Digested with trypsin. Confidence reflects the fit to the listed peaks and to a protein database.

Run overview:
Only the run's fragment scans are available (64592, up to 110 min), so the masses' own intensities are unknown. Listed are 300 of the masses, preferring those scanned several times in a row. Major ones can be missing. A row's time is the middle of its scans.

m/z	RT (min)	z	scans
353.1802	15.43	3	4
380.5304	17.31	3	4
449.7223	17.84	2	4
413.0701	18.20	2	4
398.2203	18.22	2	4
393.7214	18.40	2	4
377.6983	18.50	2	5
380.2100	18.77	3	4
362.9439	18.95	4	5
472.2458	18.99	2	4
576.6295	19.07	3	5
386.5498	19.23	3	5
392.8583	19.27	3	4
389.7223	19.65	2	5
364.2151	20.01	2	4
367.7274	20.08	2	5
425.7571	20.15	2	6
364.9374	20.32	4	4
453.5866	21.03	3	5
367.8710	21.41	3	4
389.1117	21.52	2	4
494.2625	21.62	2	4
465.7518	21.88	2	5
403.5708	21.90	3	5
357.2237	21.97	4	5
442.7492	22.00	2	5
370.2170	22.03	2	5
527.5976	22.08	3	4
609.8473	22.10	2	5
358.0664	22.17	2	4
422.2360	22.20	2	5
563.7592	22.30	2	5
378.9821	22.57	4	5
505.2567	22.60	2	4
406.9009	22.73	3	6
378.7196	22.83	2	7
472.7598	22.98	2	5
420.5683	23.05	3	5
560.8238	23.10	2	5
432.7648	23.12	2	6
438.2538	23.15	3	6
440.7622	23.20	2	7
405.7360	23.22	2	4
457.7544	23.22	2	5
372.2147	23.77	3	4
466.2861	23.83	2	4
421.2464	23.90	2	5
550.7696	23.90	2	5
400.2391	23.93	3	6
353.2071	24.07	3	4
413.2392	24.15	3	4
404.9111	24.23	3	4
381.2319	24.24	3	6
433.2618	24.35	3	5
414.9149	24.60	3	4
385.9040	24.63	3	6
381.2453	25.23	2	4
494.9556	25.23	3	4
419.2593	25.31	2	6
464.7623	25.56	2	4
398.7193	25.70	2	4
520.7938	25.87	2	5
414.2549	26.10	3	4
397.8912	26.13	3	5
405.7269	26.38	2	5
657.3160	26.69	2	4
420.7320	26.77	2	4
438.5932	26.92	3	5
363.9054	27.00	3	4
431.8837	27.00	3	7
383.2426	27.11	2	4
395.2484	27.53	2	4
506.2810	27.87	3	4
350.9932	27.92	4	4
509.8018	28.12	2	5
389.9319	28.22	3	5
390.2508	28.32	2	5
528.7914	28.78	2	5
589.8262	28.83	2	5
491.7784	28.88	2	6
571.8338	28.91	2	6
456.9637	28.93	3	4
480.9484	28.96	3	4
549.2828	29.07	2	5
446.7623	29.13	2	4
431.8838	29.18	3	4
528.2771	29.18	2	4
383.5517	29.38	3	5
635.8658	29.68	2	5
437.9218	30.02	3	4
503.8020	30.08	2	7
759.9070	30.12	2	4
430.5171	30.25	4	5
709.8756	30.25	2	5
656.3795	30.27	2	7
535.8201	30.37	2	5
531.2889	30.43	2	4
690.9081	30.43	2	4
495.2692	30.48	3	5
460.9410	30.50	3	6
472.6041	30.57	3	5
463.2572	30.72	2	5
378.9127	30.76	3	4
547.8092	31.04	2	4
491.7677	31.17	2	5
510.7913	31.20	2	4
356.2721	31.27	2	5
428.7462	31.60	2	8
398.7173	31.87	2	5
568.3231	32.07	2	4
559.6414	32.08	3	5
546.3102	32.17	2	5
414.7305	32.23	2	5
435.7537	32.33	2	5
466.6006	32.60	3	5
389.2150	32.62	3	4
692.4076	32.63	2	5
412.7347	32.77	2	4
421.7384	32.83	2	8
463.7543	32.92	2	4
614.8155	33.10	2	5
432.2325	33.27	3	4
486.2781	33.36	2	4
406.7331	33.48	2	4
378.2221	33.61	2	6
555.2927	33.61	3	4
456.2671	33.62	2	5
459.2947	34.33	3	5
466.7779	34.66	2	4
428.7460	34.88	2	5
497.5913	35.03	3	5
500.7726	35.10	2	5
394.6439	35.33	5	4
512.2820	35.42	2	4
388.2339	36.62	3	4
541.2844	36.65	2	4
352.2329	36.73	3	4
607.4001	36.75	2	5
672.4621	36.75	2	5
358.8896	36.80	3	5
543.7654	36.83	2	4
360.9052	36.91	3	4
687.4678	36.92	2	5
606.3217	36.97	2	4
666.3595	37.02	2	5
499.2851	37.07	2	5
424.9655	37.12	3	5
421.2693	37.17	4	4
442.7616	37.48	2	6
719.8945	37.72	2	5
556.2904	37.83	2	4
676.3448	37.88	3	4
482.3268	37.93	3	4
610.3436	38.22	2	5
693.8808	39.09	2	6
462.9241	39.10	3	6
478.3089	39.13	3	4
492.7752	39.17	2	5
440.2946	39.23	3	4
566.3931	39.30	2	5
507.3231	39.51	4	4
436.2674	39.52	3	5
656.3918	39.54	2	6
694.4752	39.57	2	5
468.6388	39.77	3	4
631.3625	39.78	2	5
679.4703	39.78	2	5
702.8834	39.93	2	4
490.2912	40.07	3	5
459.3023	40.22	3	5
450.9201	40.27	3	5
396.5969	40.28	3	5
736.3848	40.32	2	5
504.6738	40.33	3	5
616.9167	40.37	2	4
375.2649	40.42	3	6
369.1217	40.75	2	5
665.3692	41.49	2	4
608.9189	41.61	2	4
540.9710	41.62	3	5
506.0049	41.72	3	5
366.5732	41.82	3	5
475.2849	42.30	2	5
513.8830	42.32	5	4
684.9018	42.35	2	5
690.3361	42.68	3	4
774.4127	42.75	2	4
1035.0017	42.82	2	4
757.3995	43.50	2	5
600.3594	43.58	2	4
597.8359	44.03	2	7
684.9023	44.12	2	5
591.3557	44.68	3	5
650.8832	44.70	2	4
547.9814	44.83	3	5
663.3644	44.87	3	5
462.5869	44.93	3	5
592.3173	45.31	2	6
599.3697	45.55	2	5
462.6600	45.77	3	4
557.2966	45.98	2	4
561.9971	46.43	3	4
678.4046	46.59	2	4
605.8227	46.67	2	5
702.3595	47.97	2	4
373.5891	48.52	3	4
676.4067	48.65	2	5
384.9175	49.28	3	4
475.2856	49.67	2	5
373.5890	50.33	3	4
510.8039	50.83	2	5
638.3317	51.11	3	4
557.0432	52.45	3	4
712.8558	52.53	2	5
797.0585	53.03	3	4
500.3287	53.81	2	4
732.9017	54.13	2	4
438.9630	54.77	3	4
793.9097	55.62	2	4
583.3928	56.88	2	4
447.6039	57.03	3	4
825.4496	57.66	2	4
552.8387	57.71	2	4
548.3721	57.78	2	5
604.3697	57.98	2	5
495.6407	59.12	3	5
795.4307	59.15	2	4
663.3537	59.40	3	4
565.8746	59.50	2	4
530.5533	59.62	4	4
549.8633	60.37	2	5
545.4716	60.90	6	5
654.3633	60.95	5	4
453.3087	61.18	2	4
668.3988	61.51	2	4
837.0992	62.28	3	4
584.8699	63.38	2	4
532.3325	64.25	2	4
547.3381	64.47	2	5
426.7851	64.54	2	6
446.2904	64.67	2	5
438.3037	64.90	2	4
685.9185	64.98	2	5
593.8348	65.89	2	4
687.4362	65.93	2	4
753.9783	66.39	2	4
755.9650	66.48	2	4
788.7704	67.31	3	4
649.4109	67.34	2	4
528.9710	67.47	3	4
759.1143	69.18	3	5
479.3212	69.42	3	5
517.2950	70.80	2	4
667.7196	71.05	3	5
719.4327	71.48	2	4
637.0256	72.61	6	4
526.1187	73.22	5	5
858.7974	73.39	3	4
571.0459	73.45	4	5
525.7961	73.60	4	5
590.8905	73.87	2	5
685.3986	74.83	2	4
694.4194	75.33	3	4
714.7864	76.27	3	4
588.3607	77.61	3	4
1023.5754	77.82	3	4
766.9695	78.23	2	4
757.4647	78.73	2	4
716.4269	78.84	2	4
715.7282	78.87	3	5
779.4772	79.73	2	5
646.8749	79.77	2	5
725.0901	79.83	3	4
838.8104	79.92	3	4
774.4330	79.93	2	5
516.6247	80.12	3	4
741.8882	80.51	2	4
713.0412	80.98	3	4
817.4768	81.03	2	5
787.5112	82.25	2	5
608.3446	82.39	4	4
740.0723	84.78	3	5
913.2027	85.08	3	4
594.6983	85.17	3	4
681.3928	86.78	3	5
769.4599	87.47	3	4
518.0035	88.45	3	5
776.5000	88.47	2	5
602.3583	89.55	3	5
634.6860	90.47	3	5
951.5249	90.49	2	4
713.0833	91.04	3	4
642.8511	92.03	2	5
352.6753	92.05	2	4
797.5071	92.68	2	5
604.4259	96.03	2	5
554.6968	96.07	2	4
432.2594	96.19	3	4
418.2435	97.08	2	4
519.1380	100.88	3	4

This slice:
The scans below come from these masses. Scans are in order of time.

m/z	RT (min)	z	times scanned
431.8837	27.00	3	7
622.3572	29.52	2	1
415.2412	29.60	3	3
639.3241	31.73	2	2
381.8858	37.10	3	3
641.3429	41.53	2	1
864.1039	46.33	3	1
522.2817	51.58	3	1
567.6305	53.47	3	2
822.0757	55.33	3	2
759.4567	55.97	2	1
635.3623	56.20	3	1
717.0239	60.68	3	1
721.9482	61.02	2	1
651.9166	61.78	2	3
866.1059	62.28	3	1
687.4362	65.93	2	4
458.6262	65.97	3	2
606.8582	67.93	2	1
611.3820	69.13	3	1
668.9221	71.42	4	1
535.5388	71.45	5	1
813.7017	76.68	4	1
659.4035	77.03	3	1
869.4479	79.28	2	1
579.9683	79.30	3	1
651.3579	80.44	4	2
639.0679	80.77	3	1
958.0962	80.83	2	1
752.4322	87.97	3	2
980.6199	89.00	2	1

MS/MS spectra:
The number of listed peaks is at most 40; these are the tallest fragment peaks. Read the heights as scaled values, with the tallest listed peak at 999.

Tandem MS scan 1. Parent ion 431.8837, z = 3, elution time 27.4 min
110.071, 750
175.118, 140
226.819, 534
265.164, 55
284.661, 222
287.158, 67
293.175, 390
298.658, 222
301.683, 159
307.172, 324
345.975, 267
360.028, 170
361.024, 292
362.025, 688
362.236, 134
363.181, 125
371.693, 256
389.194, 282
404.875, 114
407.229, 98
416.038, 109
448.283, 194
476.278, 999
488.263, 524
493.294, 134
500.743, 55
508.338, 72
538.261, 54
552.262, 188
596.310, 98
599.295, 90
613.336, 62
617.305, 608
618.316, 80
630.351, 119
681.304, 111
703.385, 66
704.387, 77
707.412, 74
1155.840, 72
Assigned peaks: 175.118 y1, 552.262 y4, 681.304 y5, 362.236 b1, 476.278 b2, 613.336 b3, 307.172 b3++, 371.693 b4++, 389.194 y3-CH4SO, 488.263 y4-CH4SO, 617.305 y5-CH4SO, 596.310 b3-NH3, 298.658 b3-NH3++, 363.181 b4-NH3++, 448.283 a2, 110.071 H immonium
Top hit: [TMTpro]-GNHEVMM[Oxidation]R
Estimated confidence: 65%
Alternatives: [TMTpro]-GNHEVM[Oxidation]MR, 35%

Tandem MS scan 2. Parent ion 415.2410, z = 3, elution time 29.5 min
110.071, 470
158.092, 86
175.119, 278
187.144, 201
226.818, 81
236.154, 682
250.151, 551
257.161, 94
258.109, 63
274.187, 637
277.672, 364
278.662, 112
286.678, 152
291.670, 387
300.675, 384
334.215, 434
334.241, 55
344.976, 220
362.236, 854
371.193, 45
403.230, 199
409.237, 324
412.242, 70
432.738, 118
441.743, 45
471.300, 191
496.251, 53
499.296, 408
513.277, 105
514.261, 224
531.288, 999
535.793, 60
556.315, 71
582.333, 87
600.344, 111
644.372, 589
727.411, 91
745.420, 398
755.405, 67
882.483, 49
Assigned peaks: 175.119 y1, 274.187 y2, 403.230 y3, 531.288 y4, 644.372 y5, 745.420 y6, 882.483 y7, 441.743 y7++, 362.236 b1, 499.296 b2, 250.151 b2++, 600.344 b3, 300.675 b3++, 158.092 y1-NH3, 257.161 y2-NH3, 513.277 y4-H2O, 514.261 y4-NH3, 727.411 y6-H2O, 432.738 y7-H2O++, 582.333 b3-H2O, 291.670 b3-H2O++, 412.242 b5-H2O++, 334.241 a1, 471.300 a2, 409.237 precursor-H2O+++, 258.109 internal QE, 371.193 internal IQE, 110.071 H immonium
Top hit: [TMTpro]-GHTIQEVR
Estimated confidence: 99%

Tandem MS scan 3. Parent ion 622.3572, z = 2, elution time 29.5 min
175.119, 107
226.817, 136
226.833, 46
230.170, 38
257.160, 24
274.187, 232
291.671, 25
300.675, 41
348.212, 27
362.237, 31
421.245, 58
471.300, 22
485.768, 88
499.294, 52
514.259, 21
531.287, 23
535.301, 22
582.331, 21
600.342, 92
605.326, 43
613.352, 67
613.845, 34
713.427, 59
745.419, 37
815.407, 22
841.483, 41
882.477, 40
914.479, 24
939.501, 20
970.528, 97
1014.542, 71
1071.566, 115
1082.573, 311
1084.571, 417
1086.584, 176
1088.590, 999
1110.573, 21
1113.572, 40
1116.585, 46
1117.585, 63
Same neutral mass as scan 2, at another charge and at about the same time. The peaks in common include that scan's b1, b2, b3, y1, y2, y4, y6 and y7.
Assigned peaks: 175.119 y1, 274.187 y2, 531.287 y4, 745.419 y6, 882.477 y7, 362.237 b1, 499.294 b2, 600.342 b3, 713.427 b4, 841.483 b5, 421.245 b5++, 970.528 b6, 485.768 b6++, 535.301 b7++, 257.160 y2-NH3, 514.259 y4-NH3, 582.331 b3-H2O, 348.212 b4-H2O++, 471.300 a2, 613.352 precursor-H2O++, 613.845 precursor-NH3++
Top hit: [TMTpro]-GHTIQEVR
Estimated confidence: 99%

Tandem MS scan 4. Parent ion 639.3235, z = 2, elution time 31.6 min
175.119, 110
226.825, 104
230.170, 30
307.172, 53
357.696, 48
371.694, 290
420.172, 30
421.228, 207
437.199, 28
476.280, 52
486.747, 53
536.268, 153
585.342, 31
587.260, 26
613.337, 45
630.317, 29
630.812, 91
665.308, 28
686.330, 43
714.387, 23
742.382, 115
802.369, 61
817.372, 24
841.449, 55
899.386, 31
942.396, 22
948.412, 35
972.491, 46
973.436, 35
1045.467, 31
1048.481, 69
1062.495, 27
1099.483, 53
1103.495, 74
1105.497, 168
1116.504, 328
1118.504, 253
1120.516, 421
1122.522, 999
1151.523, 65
Assigned peaks: 175.119 y1, 437.199 y3, 536.268 y4, 665.308 y5, 802.369 y6, 476.280 b2, 613.337 b3, 742.382 b4, 371.694 b4++, 841.449 b5, 421.228 b5++, 972.491 b6, 486.747 b6++, 420.172 y3-NH3, 899.386 y7-NH3, 585.342 a3, 714.387 a4, 630.317 precursor-H2O++, 630.812 precursor-NH3++
Top hit: [TMTpro]-GNHEVMMR
Estimated confidence: 99%

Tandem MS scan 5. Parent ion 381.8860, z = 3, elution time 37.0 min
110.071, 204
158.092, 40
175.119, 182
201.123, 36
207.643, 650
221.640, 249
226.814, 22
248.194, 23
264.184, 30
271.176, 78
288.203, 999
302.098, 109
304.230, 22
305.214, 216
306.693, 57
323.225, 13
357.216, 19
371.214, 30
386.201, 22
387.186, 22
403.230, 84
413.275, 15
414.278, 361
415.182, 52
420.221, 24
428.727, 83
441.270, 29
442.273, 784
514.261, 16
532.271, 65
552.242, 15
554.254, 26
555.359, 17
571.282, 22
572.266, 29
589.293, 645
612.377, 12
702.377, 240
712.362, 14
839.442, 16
Assigned peaks: 175.119 y1, 288.203 y2, 403.230 y3, 532.271 y4, 589.293 y5, 702.377 y6, 442.273 b1, 221.640 b1++, 555.359 b2, 612.377 b3, 306.693 b3++, 371.214 b4++, 428.727 b5++, 158.092 y1-NH3, 271.176 y2-NH3, 386.201 y3-NH3, 514.261 y4-H2O, 571.282 y5-H2O, 572.266 y5-NH3, 414.278 a1, 302.098 internal GED, 415.182 internal LGED, 110.071 H immonium, 305.214 intact tag
Top hit: [TMTpro]-HLGEDIR
Estimated confidence: 99%

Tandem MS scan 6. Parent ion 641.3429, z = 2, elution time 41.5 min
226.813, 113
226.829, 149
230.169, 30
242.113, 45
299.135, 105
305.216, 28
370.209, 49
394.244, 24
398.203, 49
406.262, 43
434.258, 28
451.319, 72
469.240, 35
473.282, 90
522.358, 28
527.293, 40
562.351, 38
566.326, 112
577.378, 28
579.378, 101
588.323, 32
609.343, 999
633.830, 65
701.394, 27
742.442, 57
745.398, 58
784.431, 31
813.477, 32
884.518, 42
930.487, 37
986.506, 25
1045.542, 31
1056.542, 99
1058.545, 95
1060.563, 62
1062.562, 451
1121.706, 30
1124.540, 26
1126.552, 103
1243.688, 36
Assigned peaks: 473.282 y4, 701.394 y6, 434.258 b1, 784.431 y7-CH4SO, 930.487 b6-CH4SO, 406.262 a1, 609.343 precursor-CH4SO++, 305.216 intact tag
Top hit: [TMTpro]-EM[Oxidation]VEANLR
Estimated confidence: 90%

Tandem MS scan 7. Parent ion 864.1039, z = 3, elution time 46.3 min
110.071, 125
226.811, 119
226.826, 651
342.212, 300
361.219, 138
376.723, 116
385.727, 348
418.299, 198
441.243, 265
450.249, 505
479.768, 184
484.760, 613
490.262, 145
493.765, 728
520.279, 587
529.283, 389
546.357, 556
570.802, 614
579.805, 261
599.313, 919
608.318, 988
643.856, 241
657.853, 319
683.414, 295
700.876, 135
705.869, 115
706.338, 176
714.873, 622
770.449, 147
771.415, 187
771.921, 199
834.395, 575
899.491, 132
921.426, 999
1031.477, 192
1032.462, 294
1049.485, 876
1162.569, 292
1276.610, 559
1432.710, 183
Assigned peaks: 361.219 y3, 490.262 y4, 706.338 y6, 834.395 y8, 921.426 y9, 1049.485 y10, 1162.569 y11, 1276.610 y12, 1432.710 y14, 418.299 b1, 546.357 b2, 683.414 b3, 342.212 b3++, 770.449 b4, 385.727 b4++, 899.491 b5, 450.249 b5++, 493.765 b6++, 529.283 b7++, 579.805 b8++, 608.318 b9++, 657.853 b10++, 714.873 b11++, 771.415 b12++, 1031.477 y10-H2O, 1032.462 y10-NH3, 376.723 b4-H2O++, 441.243 b5-H2O++, 484.760 b6-H2O++, 520.279 b7-H2O++, 570.802 b8-H2O++, 599.313 b9-H2O++, 705.869 b11-H2O++, 110.071 H immonium, 771.921 b12++ iso1
Top hit: [TMTpro]-LQHSESATGVNIQSGASEESVR
Estimated confidence: 99%

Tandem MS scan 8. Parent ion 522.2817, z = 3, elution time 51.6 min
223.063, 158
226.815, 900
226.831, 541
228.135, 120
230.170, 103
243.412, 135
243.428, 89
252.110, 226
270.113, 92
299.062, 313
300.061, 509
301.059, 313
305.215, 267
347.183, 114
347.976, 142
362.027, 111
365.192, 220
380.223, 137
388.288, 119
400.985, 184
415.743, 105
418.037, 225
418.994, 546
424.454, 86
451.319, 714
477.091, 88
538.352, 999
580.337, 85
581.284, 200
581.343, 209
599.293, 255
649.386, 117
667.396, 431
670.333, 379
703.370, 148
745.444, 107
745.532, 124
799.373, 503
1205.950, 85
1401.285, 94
Assigned peaks: 451.319 y1, 538.352 y2, 667.396 y3, 252.110 b2, 365.192 b3, 599.293 b5, 670.333 b6, 799.373 b7, 649.386 y3-H2O, 347.183 b3-H2O, 581.284 b5-H2O, 228.135 internal NI, 305.215 intact tag
Top hit: HNISFAEVESK[TMTpro]
Estimated confidence: 99%

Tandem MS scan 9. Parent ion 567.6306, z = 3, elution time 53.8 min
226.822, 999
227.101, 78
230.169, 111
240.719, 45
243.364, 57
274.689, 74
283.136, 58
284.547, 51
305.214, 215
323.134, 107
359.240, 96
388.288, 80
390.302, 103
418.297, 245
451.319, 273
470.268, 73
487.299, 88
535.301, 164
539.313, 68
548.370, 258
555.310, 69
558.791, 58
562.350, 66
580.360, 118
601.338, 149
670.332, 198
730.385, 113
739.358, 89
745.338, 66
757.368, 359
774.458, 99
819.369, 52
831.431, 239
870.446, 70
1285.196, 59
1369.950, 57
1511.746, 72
Assigned peaks: 359.240 y3, 487.299 y4, 601.338 y5, 730.385 y6, 831.431 y7, 555.310 b2, 670.332 b3, 757.368 b4, 870.446 b5, 470.268 y4-NH3, 739.358 b4-H2O, 305.214 intact tag
Top hit: [TMTpro]-SYDSLTENQALR
Estimated confidence: 99%

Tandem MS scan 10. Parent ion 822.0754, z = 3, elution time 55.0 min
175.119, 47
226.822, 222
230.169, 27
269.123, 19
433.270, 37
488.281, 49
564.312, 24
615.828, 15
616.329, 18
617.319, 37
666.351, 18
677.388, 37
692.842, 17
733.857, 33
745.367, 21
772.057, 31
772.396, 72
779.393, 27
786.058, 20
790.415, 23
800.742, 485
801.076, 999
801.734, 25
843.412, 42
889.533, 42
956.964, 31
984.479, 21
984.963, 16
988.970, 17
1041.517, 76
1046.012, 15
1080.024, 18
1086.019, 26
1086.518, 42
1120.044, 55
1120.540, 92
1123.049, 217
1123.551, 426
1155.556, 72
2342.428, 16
Assigned peaks: 175.119 y1, 488.281 y4, 617.319 y5, 843.412 y7, 1041.517 y9, 433.270 b1, 564.312 b2, 677.388 b3, 988.970 b14++, 1120.540 b7-H2O, 800.742 precursor-CH4SO+++, 801.076 precursor-CH4SO+++ iso1
Top hit: [TMTpro]-QMLQEM[Oxidation]GREPTPEELAER
Estimated confidence: 90%

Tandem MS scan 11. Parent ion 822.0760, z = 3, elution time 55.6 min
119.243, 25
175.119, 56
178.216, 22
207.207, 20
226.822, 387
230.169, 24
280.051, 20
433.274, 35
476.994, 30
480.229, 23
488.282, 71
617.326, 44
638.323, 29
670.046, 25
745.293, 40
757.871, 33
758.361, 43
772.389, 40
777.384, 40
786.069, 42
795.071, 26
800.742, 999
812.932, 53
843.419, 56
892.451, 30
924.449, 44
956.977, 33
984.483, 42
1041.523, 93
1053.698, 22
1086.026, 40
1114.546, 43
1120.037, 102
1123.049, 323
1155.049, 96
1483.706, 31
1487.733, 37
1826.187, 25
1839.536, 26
Same precursor as scan 10. A modification may sit on another residue here, which would move the fragments between the two sites. Shared peaks include that scan's b1, y1, y4, y5, y7 and y9.
Assigned peaks: 175.119 y1, 488.282 y4, 617.326 y5, 843.419 y7, 1041.523 y9, 757.871 y13++, 433.274 b1, 924.449 b13++, 800.742 precursor-CH4SO+++
Top hit: [TMTpro]-QM[Oxidation]LQEMGREPTPEELAER
Estimated confidence: 85%
Alternatives: [TMTpro]-QMLQEM[Oxidation]GREPTPEELAER, 5%

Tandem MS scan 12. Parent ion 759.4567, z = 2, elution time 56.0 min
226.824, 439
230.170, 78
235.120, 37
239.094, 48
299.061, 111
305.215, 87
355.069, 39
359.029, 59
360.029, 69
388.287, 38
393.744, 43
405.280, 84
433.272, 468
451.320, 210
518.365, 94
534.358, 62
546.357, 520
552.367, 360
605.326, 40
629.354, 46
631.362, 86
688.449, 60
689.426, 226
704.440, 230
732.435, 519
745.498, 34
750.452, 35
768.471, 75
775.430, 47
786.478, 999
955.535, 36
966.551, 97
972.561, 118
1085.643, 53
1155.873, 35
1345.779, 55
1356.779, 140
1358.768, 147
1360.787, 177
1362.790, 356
Assigned peaks: 451.320 y1, 552.367 y2, 689.426 y3, 786.478 y4, 393.744 y4++, 972.561 y5, 1085.643 y6, 433.272 b1, 546.357 b2, 732.435 b3, 966.551 b5, 534.358 y2-H2O, 768.471 y4-H2O, 955.535 y5-NH3, 405.280 a1, 518.365 a2, 704.440 a3, 750.452 precursor-H2O++, 235.120 internal PH, 305.215 intact tag
Top hit: [TMTpro]-QLWPHTK[TMTpro]
Estimated confidence: 99%

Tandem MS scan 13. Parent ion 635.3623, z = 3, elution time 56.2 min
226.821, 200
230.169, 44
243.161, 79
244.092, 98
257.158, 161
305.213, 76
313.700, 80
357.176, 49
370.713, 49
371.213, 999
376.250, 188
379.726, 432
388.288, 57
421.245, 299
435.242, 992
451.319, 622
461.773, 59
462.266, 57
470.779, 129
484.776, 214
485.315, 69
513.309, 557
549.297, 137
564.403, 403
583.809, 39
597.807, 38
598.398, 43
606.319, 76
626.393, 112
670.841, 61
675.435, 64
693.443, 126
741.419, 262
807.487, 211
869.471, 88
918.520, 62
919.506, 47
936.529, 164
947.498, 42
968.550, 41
Assigned peaks: 451.319 y1, 564.403 y2, 693.443 y3, 807.487 y4, 936.529 y5, 376.250 b1, 513.309 b2, 257.158 b2++, 626.393 b3, 313.700 b3++, 741.419 b4, 371.213 b4++, 869.471 b5, 435.242 b5++, 968.550 b6, 484.776 b6++, 549.297 b7++, 606.319 b8++, 670.841 b9++, 675.435 y3-H2O, 918.520 y5-H2O, 919.506 y5-NH3, 597.807 b8-NH3++, 485.315 a2, 598.398 a3, 244.092 internal DQ, 357.176 internal IDQ, 305.213 intact tag
Top hit: [TMTpro]-AHIDQVENELK[TMTpro]
Estimated confidence: 99%

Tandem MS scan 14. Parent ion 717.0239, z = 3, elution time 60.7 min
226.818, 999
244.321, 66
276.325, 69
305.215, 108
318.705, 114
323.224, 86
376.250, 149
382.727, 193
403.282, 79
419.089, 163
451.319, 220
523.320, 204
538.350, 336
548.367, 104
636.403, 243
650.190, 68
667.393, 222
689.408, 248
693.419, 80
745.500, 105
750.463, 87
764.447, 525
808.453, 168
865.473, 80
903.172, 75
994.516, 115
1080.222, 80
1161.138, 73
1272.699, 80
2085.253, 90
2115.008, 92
Assigned peaks: 451.319 y1, 538.350 y2, 667.393 y3, 764.447 y4, 382.727 y4++, 376.250 b1, 523.320 b2, 636.403 b3, 693.419 b4, 808.453 b5, 865.473 b6, 994.516 b7, 305.215 intact tag
Top hit: [TMTpro]-AFLGDGEM[Oxidation]DEPESK[TMTpro]
Estimated confidence: 99%

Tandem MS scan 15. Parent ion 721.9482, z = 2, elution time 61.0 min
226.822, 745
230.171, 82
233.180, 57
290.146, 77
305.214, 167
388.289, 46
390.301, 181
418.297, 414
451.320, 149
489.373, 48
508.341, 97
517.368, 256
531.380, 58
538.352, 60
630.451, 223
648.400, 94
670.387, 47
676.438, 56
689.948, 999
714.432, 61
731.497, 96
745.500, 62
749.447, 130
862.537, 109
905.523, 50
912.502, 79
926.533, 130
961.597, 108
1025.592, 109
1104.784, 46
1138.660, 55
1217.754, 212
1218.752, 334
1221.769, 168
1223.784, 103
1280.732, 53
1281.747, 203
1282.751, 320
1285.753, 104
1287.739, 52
Assigned peaks: 451.320 y1, 508.341 y2, 926.533 y6, 1025.592 y7, 418.297 b1, 517.368 b2, 630.451 b3, 731.497 b4, 648.400 y4-CH4SO, 749.447 y5-CH4SO, 862.537 y6-CH4SO, 961.597 y7-CH4SO, 390.301 a1, 489.373 a2, 689.948 precursor-CH4SO++, 305.214 intact tag
Top hit: [TMTpro]-IVLTGM[Oxidation]GK[TMTpro]
Estimated confidence: 99%

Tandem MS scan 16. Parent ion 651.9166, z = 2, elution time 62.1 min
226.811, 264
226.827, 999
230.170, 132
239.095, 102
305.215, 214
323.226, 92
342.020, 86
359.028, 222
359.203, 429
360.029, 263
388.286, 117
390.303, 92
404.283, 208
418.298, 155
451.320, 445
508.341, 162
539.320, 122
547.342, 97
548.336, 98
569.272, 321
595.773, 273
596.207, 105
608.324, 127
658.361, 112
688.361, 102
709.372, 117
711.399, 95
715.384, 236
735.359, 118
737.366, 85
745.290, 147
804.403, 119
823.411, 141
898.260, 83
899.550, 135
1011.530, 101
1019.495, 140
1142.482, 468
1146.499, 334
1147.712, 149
Assigned peaks: nothing assigned
Top hit: none found
Part of the spectrum fits: [TMTpro]-TDSTNLSQDAVNMVR (3+, m/z 652.33): 608.324 b3, 709.372 b4, 804.403 y7, 823.411 b5, 1019.495 y9

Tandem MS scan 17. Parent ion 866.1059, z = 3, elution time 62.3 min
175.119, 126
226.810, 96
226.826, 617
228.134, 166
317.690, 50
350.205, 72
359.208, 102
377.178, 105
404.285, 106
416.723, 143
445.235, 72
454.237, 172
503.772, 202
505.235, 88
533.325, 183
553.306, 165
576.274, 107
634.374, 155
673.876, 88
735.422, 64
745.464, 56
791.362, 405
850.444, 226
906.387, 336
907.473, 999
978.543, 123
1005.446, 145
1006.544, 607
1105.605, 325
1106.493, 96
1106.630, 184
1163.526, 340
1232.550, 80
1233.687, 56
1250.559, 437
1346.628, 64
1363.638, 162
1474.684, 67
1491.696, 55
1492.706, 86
Assigned peaks: 175.119 y1, 377.178 y3, 505.235 y4, 576.274 y5, 791.362 y7, 906.387 y8, 1005.446 y9, 1106.493 y10, 1163.526 y11, 1250.559 y12, 1363.638 y13, 1491.696 y14, 404.285 b1, 533.325 b2, 634.374 b3, 735.422 b4, 850.444 b5, 907.473 b6, 1006.544 b7, 1105.605 b8, 1232.550 y12-H2O, 1346.628 y13-NH3, 1474.684 y14-NH3, 978.543 a7, 228.134 internal VQ, 1492.706 y14 iso1
Top hit: [TMTpro]-VETTDGVVQLSGTVDSQAQSDR
Estimated confidence: 99%

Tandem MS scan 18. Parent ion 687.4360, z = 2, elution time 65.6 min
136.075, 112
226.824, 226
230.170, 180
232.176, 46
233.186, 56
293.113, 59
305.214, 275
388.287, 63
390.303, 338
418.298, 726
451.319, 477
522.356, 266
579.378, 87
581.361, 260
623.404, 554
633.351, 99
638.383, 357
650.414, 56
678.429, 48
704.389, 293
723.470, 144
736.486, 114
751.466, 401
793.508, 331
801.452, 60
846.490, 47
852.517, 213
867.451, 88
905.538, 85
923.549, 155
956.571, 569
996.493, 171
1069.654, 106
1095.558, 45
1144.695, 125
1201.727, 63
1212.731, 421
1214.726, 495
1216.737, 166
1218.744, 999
Assigned peaks: 451.319 y1, 522.356 y2, 623.404 y3, 736.486 y4, 793.508 y5, 956.571 y6, 418.298 b1, 581.361 b2, 638.383 b3, 751.466 b4, 852.517 b5, 923.549 b6, 905.538 b6-H2O, 390.303 a1, 723.470 a4, 678.429 precursor-H2O++, 136.075 Y immonium, 305.214 intact tag
Top hit: [TMTpro]-IYGITAK[TMTpro]
Estimated confidence: 99%

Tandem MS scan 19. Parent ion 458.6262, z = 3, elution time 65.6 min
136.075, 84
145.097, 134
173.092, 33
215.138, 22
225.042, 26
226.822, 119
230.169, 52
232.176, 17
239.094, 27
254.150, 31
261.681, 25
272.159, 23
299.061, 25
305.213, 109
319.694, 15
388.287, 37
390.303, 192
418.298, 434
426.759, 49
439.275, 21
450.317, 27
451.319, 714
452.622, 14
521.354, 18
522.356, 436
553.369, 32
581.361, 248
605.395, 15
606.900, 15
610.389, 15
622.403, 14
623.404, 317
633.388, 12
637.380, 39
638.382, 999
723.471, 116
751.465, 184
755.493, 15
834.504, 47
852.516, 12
The same neutral mass as scan 18, in a different charge state and at about the same time. Shared peaks include that scan's b1, b2, b3, b4, b5, y1, y2 and y3.
Assigned peaks: 451.319 y1, 522.356 y2, 261.681 y2++, 623.404 y3, 418.298 b1, 581.361 b2, 638.382 b3, 751.465 b4, 852.516 b5, 605.395 y3-H2O, 834.504 b5-H2O, 390.303 a1, 553.369 a2, 610.389 a3, 723.471 a4, 452.622 precursor-H2O+++, 145.097 internal TA-CO, 173.092 internal TA, 215.138 internal IT, 254.150 internal GIT-H2O, 272.159 internal GIT, 136.075 Y immonium, 305.213 intact tag
Top hit: [TMTpro]-IYGITAK[TMTpro]
Estimated confidence: 99%

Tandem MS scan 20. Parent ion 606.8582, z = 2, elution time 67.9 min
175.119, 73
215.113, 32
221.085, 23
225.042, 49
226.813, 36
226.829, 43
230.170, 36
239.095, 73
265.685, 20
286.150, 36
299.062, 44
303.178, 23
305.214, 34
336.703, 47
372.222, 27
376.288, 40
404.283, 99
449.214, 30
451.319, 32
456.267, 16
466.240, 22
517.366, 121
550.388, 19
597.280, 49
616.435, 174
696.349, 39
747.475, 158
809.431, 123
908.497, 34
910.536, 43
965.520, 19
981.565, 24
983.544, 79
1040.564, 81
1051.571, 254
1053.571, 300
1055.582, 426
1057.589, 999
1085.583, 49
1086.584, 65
Assigned peaks: 175.119 y1, 303.178 y3, 466.240 y4, 597.280 y5, 696.349 y6, 809.431 y7, 404.283 b1, 517.366 b2, 616.435 b3, 747.475 b4, 910.536 b5, 981.565 b6, 215.113 y2-NH3, 286.150 y3-NH3, 449.214 y4-NH3, 376.288 a1, 305.214 intact tag
Top hit: [TMTpro]-VLVMYAGR
Estimated confidence: 99%

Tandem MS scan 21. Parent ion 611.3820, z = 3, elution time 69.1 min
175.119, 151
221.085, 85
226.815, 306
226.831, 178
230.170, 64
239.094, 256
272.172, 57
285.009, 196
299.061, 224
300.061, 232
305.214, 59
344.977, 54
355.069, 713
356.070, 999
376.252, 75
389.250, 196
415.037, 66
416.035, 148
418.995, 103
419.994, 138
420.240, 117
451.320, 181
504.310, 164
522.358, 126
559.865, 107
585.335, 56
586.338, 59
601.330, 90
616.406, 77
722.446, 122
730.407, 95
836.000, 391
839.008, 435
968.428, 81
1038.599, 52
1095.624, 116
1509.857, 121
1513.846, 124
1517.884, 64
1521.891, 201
Assigned peaks: 175.119 y1, 389.250 y3, 601.330 y5, 1038.599 y9, 1095.624 y10, 559.865 b5++, 616.406 b6++, 722.446 b8++, 305.214 intact tag
Top hit: [TMTpro]-K[TMTpro]GPLNLPN[Deamidated]LTR
Estimated confidence: 65%

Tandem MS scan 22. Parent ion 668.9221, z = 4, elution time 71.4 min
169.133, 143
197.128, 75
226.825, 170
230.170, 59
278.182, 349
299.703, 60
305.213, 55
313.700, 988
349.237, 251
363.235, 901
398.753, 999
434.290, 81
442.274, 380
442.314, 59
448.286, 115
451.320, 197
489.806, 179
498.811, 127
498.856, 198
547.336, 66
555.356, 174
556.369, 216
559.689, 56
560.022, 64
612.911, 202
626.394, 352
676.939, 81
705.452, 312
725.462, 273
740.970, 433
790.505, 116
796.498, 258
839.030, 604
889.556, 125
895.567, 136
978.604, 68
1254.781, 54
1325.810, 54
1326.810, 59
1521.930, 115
Assigned peaks: 451.320 y1, 442.314 y2++, 498.856 y3++, 556.369 y4++, 612.911 y5++, 676.939 y6++, 705.452 y7++, 740.970 y8++, 790.505 y9++, 839.030 y10++, 559.689 y10+++, 889.556 y11++, 442.274 b1, 555.356 b2, 278.182 b2++, 626.394 b3, 313.700 b3++, 725.462 b4, 363.235 b4++, 796.498 b5, 398.753 b5++, 895.567 b6, 448.286 b6++, 498.811 b7++, 547.336 b8++, 434.290 y1-NH3, 978.604 b7-H2O, 489.806 b7-H2O++, 169.133 internal PV-CO, 197.128 internal PV, 305.213 intact tag, 560.022 y10+++ iso1
Top hit: [TMTpro]-HLAVAVTPVAGQLDLK[TMTpro]K[TMTpro]
Estimated confidence: 99%

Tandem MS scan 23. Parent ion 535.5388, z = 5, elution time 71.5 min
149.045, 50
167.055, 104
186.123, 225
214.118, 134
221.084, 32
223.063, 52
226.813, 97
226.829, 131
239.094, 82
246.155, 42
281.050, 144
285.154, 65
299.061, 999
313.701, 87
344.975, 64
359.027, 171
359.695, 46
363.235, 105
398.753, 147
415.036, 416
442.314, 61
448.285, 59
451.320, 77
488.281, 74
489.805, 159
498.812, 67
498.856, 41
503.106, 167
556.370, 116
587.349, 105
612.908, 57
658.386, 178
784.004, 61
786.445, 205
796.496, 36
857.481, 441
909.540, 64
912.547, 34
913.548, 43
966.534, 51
Assigned peaks: 451.320 y1, 442.314 y2++, 498.856 y3++, 556.370 y4++, 612.908 y5++, 313.701 b3++, 363.235 b4++, 796.496 b5, 398.753 b5++, 448.285 b6++, 498.812 b7++, 489.805 b7-H2O++
Top hit: [TMTpro]-HLAVAVTPVAGQLDLK[TMTpro]K[TMTpro] via the M+1 peak
Estimated confidence: 99%

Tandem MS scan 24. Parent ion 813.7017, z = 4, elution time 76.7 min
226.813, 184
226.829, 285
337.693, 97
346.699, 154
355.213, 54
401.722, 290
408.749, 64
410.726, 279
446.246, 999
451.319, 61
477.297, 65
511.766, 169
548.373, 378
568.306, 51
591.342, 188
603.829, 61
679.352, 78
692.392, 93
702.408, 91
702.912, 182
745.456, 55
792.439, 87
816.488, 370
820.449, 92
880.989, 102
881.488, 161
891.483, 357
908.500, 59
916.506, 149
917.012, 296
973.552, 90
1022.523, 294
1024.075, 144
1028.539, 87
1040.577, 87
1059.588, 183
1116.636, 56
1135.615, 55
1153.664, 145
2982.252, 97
Assigned peaks: 451.319 y1, 548.373 y2, 816.488 y5, 408.749 y5++, 1040.577 y7, 1153.664 y8, 702.408 y10++, 880.989 y14++, 916.506 y15++, 477.297 b2, 591.342 b3, 692.392 b4, 820.449 b5, 891.483 b6, 1022.523 b7, 1135.615 b8, 881.488 y14++ iso1, 917.012 y15++ iso1
Top hit: [TMTpro]-ATNTQAMIATIASGNVHIISHPGNPK[TMTpro]
Estimated confidence: 99%

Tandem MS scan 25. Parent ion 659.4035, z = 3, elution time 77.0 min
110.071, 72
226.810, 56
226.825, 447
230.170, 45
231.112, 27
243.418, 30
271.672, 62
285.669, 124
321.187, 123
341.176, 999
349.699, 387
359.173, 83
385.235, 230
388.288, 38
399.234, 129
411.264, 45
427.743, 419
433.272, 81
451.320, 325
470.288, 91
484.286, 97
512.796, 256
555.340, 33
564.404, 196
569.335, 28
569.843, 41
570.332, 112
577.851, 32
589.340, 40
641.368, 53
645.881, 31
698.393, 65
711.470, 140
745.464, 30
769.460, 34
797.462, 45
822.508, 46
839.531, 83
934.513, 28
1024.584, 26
Assigned peaks: 451.320 y1, 564.404 y2, 711.470 y3, 839.531 y4, 433.272 b2, 570.332 b3, 285.669 b3++, 641.368 b4, 321.187 b4++, 698.393 b5, 349.699 b5++, 797.462 b6, 399.234 b6++, 427.743 b7++, 484.286 b8++, 1024.584 b9, 512.796 b9++, 569.335 b10++, 822.508 y4-NH3, 769.460 a6, 110.071 H immonium
Top hit: [TMTpro]-GAHAGVGLGIQFLK[TMTpro]
Estimated confidence: 99%

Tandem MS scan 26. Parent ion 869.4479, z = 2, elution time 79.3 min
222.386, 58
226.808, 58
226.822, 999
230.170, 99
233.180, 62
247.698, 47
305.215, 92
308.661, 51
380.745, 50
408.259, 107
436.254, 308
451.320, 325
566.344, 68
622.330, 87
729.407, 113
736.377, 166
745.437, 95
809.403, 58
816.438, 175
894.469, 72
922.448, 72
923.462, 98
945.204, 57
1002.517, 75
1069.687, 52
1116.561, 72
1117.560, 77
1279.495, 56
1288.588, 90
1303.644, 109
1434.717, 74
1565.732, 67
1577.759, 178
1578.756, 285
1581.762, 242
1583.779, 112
Assigned peaks: 451.320 y1, 566.344 y2, 729.407 y3, 816.438 y4, 1002.517 y5, 1116.561 y6, 436.254 b1, 622.330 b2, 736.377 b3, 922.448 b4, 408.259 a1, 305.215 intact tag, 1117.560 y6 iso1
Top hit: [TMTpro]-MWNWSYDK[TMTpro]
Estimated confidence: 99%

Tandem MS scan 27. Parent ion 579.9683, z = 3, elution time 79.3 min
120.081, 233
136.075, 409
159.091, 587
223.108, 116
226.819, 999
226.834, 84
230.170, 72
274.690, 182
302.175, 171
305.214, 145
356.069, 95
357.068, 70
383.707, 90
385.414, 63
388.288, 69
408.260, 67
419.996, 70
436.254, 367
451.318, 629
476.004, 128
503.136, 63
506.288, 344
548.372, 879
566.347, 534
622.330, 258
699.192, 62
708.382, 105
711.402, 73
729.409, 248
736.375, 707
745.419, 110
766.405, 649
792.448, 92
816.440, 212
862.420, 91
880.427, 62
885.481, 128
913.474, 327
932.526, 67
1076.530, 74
The same neutral mass as scan 26, at another charge and at about the same time. Recurring here: scan 26's b1, b2, b3, y1, y2, y3 and y4.
Assigned peaks: 451.318 y1, 566.347 y2, 729.409 y3, 816.440 y4, 436.254 b1, 622.330 b2, 736.375 b3, 711.402 y3-H2O, 408.260 a1, 708.382 a3, 136.075 Y immonium, 159.091 W immonium, 305.214 intact tag
Top hit: [TMTpro]-MWNWSYDK[TMTpro]
Estimated confidence: 99%
Likely also present: [TMTpro]-GSGPYFYLPK[TMTpro] (3+, m/z 579.67): 506.288 b3, 548.372 y2, 766.405 b5, 913.474 b6, 1076.530 b7

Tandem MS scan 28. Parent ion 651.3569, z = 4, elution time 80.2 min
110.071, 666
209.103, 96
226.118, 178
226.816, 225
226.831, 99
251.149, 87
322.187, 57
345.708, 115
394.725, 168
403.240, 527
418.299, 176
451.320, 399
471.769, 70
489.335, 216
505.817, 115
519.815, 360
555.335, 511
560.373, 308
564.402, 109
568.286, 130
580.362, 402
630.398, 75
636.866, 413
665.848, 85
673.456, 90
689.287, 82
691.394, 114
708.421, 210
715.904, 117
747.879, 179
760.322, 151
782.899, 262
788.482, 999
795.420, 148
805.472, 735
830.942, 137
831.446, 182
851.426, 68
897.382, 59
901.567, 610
Assigned peaks: 451.320 y1, 580.362 y2, 708.421 y3, 805.472 y4, 403.240 y4++, 471.769 y5++, 665.848 y8++, 782.899 y10++, 851.426 y11++, 418.299 b1, 489.335 b2, 560.373 b3, 673.456 b4, 788.482 b5, 901.567 b6, 519.815 b7++, 555.335 b8++, 636.866 b9++, 795.420 b11++, 830.942 b12++, 691.394 y3-NH3, 345.708 y3-H2O++, 394.725 y4-NH3++, 209.103 internal HA, 226.118 internal PQ, 251.149 internal LH, 322.187 internal LHA, 110.071 H immonium, 831.446 b12++ iso1
Top hit: [TMTpro]-LAALDLHAYWMAHPQEK[TMTpro]
Estimated confidence: 99%

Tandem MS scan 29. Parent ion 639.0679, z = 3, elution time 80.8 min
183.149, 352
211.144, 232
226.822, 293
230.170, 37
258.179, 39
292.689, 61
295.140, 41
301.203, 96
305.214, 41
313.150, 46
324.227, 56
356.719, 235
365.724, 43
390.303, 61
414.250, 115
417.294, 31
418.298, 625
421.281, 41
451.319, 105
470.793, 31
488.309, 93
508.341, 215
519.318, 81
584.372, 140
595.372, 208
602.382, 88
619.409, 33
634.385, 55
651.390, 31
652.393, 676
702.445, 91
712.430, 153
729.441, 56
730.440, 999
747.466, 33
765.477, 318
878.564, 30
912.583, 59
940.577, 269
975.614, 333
Assigned peaks: 451.319 y1, 508.341 y2, 595.372 y3, 652.393 y4, 765.477 y5, 878.564 y6, 975.614 y7, 488.309 y7++, 418.298 b1, 602.382 b3, 730.440 b4, 940.577 b6, 634.385 y4-H2O, 747.466 y5-H2O, 584.372 b3-H2O, 712.430 b4-H2O, 390.303 a1, 702.445 a4, 912.583 a6, 183.149 internal PL-CO, 211.144 internal PL, 295.140 internal PSQ-H2O, 313.150 internal PSQ, 324.227 internal LPI, 421.281 internal PLPI, 305.214 intact tag
Top hit: [TMTpro]-LPSQPLPIIGSGK[TMTpro]
Estimated confidence: 99%

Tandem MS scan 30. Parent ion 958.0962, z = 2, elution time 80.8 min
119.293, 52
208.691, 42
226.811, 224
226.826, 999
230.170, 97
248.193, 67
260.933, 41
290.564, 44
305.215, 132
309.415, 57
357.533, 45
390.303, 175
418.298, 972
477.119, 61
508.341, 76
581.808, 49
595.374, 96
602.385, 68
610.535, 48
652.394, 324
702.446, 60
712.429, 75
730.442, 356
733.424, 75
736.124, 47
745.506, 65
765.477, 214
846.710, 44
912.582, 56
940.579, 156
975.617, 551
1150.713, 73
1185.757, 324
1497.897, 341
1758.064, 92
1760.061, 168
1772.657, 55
Same neutral mass as scan 29, at another charge and at about the same time. Shared peaks include scan 29's b3, b4, b6, y2, y3, y4, y5 and y7.
Assigned peaks: 508.341 y2, 595.374 y3, 652.394 y4, 765.477 y5, 975.617 y7, 1185.757 y9, 1497.897 y12, 418.298 b1, 602.385 b3, 730.442 b4, 940.579 b6, 1150.713 b8, 712.429 b4-H2O, 390.303 a1, 702.446 a4, 912.582 a6, 305.215 intact tag
Top hit: [TMTpro]-LPSQPLPIIGSGK[TMTpro]
Estimated confidence: 99%

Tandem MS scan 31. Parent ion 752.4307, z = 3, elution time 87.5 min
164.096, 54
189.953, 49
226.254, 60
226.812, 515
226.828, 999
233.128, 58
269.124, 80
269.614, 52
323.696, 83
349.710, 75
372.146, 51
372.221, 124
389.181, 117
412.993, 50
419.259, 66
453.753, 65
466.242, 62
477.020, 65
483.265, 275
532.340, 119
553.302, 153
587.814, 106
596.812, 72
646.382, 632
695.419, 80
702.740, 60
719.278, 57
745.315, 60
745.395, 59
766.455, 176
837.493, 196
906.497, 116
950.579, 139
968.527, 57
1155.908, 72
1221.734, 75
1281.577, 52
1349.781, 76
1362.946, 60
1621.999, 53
Assigned peaks: 483.265 y4, 695.419 y6, 766.455 y7, 837.493 y8, 950.579 y9, 1221.734 y12, 1349.781 y13, 419.259 b1, 532.340 b2, 646.382 b3, 906.497 b5, 466.242 y4-NH3, 389.181 internal PYQ
Top hit: [TMTpro]-NLNPYQASLIAAVLPNPR
Estimated confidence: 50%
Alternatives: [TMTpro]-NINPYQASLIAAVLPNPR, 50%

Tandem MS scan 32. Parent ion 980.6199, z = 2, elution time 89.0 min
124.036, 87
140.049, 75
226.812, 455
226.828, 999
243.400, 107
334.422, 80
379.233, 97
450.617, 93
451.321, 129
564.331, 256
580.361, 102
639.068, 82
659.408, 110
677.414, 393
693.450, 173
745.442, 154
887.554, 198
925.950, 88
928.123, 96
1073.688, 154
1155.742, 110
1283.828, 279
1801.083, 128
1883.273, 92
Assigned peaks: 451.321 y1, 580.361 y2, 693.450 y3, 1073.688 y7, 1283.828 y9, 564.331 b3, 677.414 b4, 887.554 b6, 659.408 b4-H2O, 379.233 internal PLPA
Top hit: [TMTpro]-SATLPLPAVILEK[TMTpro]
Estimated confidence: 99%

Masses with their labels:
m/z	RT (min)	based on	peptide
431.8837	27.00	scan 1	[TMTpro]-GNHEVMM[Oxidation]R (site uncertain)
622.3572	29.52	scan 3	[TMTpro]-GHTIQEVR
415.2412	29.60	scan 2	[TMTpro]-GHTIQEVR
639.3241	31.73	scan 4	[TMTpro]-GNHEVMMR
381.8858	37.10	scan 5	[TMTpro]-HLGEDIR
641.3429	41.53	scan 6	[TMTpro]-EM[Oxidation]VEANLR
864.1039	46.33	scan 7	[TMTpro]-LQHSESATGVNIQSGASEESVR
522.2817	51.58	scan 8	HNISFAEVESK[TMTpro]
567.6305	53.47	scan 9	[TMTpro]-SYDSLTENQALR
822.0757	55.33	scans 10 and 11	[TMTpro]-QMLQEM[Oxidation]GREPTPEELAER
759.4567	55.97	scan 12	[TMTpro]-QLWPHTK[TMTpro]
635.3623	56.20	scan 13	[TMTpro]-AHIDQVENELK[TMTpro]
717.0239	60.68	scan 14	[TMTpro]-AFLGDGEM[Oxidation]DEPESK[TMTpro]
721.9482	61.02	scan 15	[TMTpro]-IVLTGM[Oxidation]GK[TMTpro]
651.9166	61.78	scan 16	unknown
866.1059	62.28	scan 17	[TMTpro]-VETTDGVVQLSGTVDSQAQSDR
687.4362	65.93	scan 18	[TMTpro]-IYGITAK[TMTpro]
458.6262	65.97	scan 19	[TMTpro]-IYGITAK[TMTpro]
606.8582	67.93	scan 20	[TMTpro]-VLVMYAGR
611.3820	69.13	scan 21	[TMTpro]-K[TMTpro]GPLNLPN[Deamidated]LTR (uncertain)
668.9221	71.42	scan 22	[TMTpro]-HLAVAVTPVAGQLDLK[TMTpro]K[TMTpro]
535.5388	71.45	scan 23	[TMTpro]-HLAVAVTPVAGQLDLK[TMTpro]K[TMTpro] via the M+1 peak
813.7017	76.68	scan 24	[TMTpro]-ATNTQAMIATIASGNVHIISHPGNPK[TMTpro]
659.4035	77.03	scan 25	[TMTpro]-GAHAGVGLGIQFLK[TMTpro]
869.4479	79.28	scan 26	[TMTpro]-MWNWSYDK[TMTpro]
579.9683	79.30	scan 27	[TMTpro]-MWNWSYDK[TMTpro]
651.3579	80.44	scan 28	[TMTpro]-LAALDLHAYWMAHPQEK[TMTpro]
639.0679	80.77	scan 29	[TMTpro]-LPSQPLPIIGSGK[TMTpro]
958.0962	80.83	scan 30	[TMTpro]-LPSQPLPIIGSGK[TMTpro]
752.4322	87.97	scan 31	[TMTpro]-NLNPYQASLIAAVLPNPR (I or L uncertain)
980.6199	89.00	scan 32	[TMTpro]-SATLPLPAVILEK[TMTpro]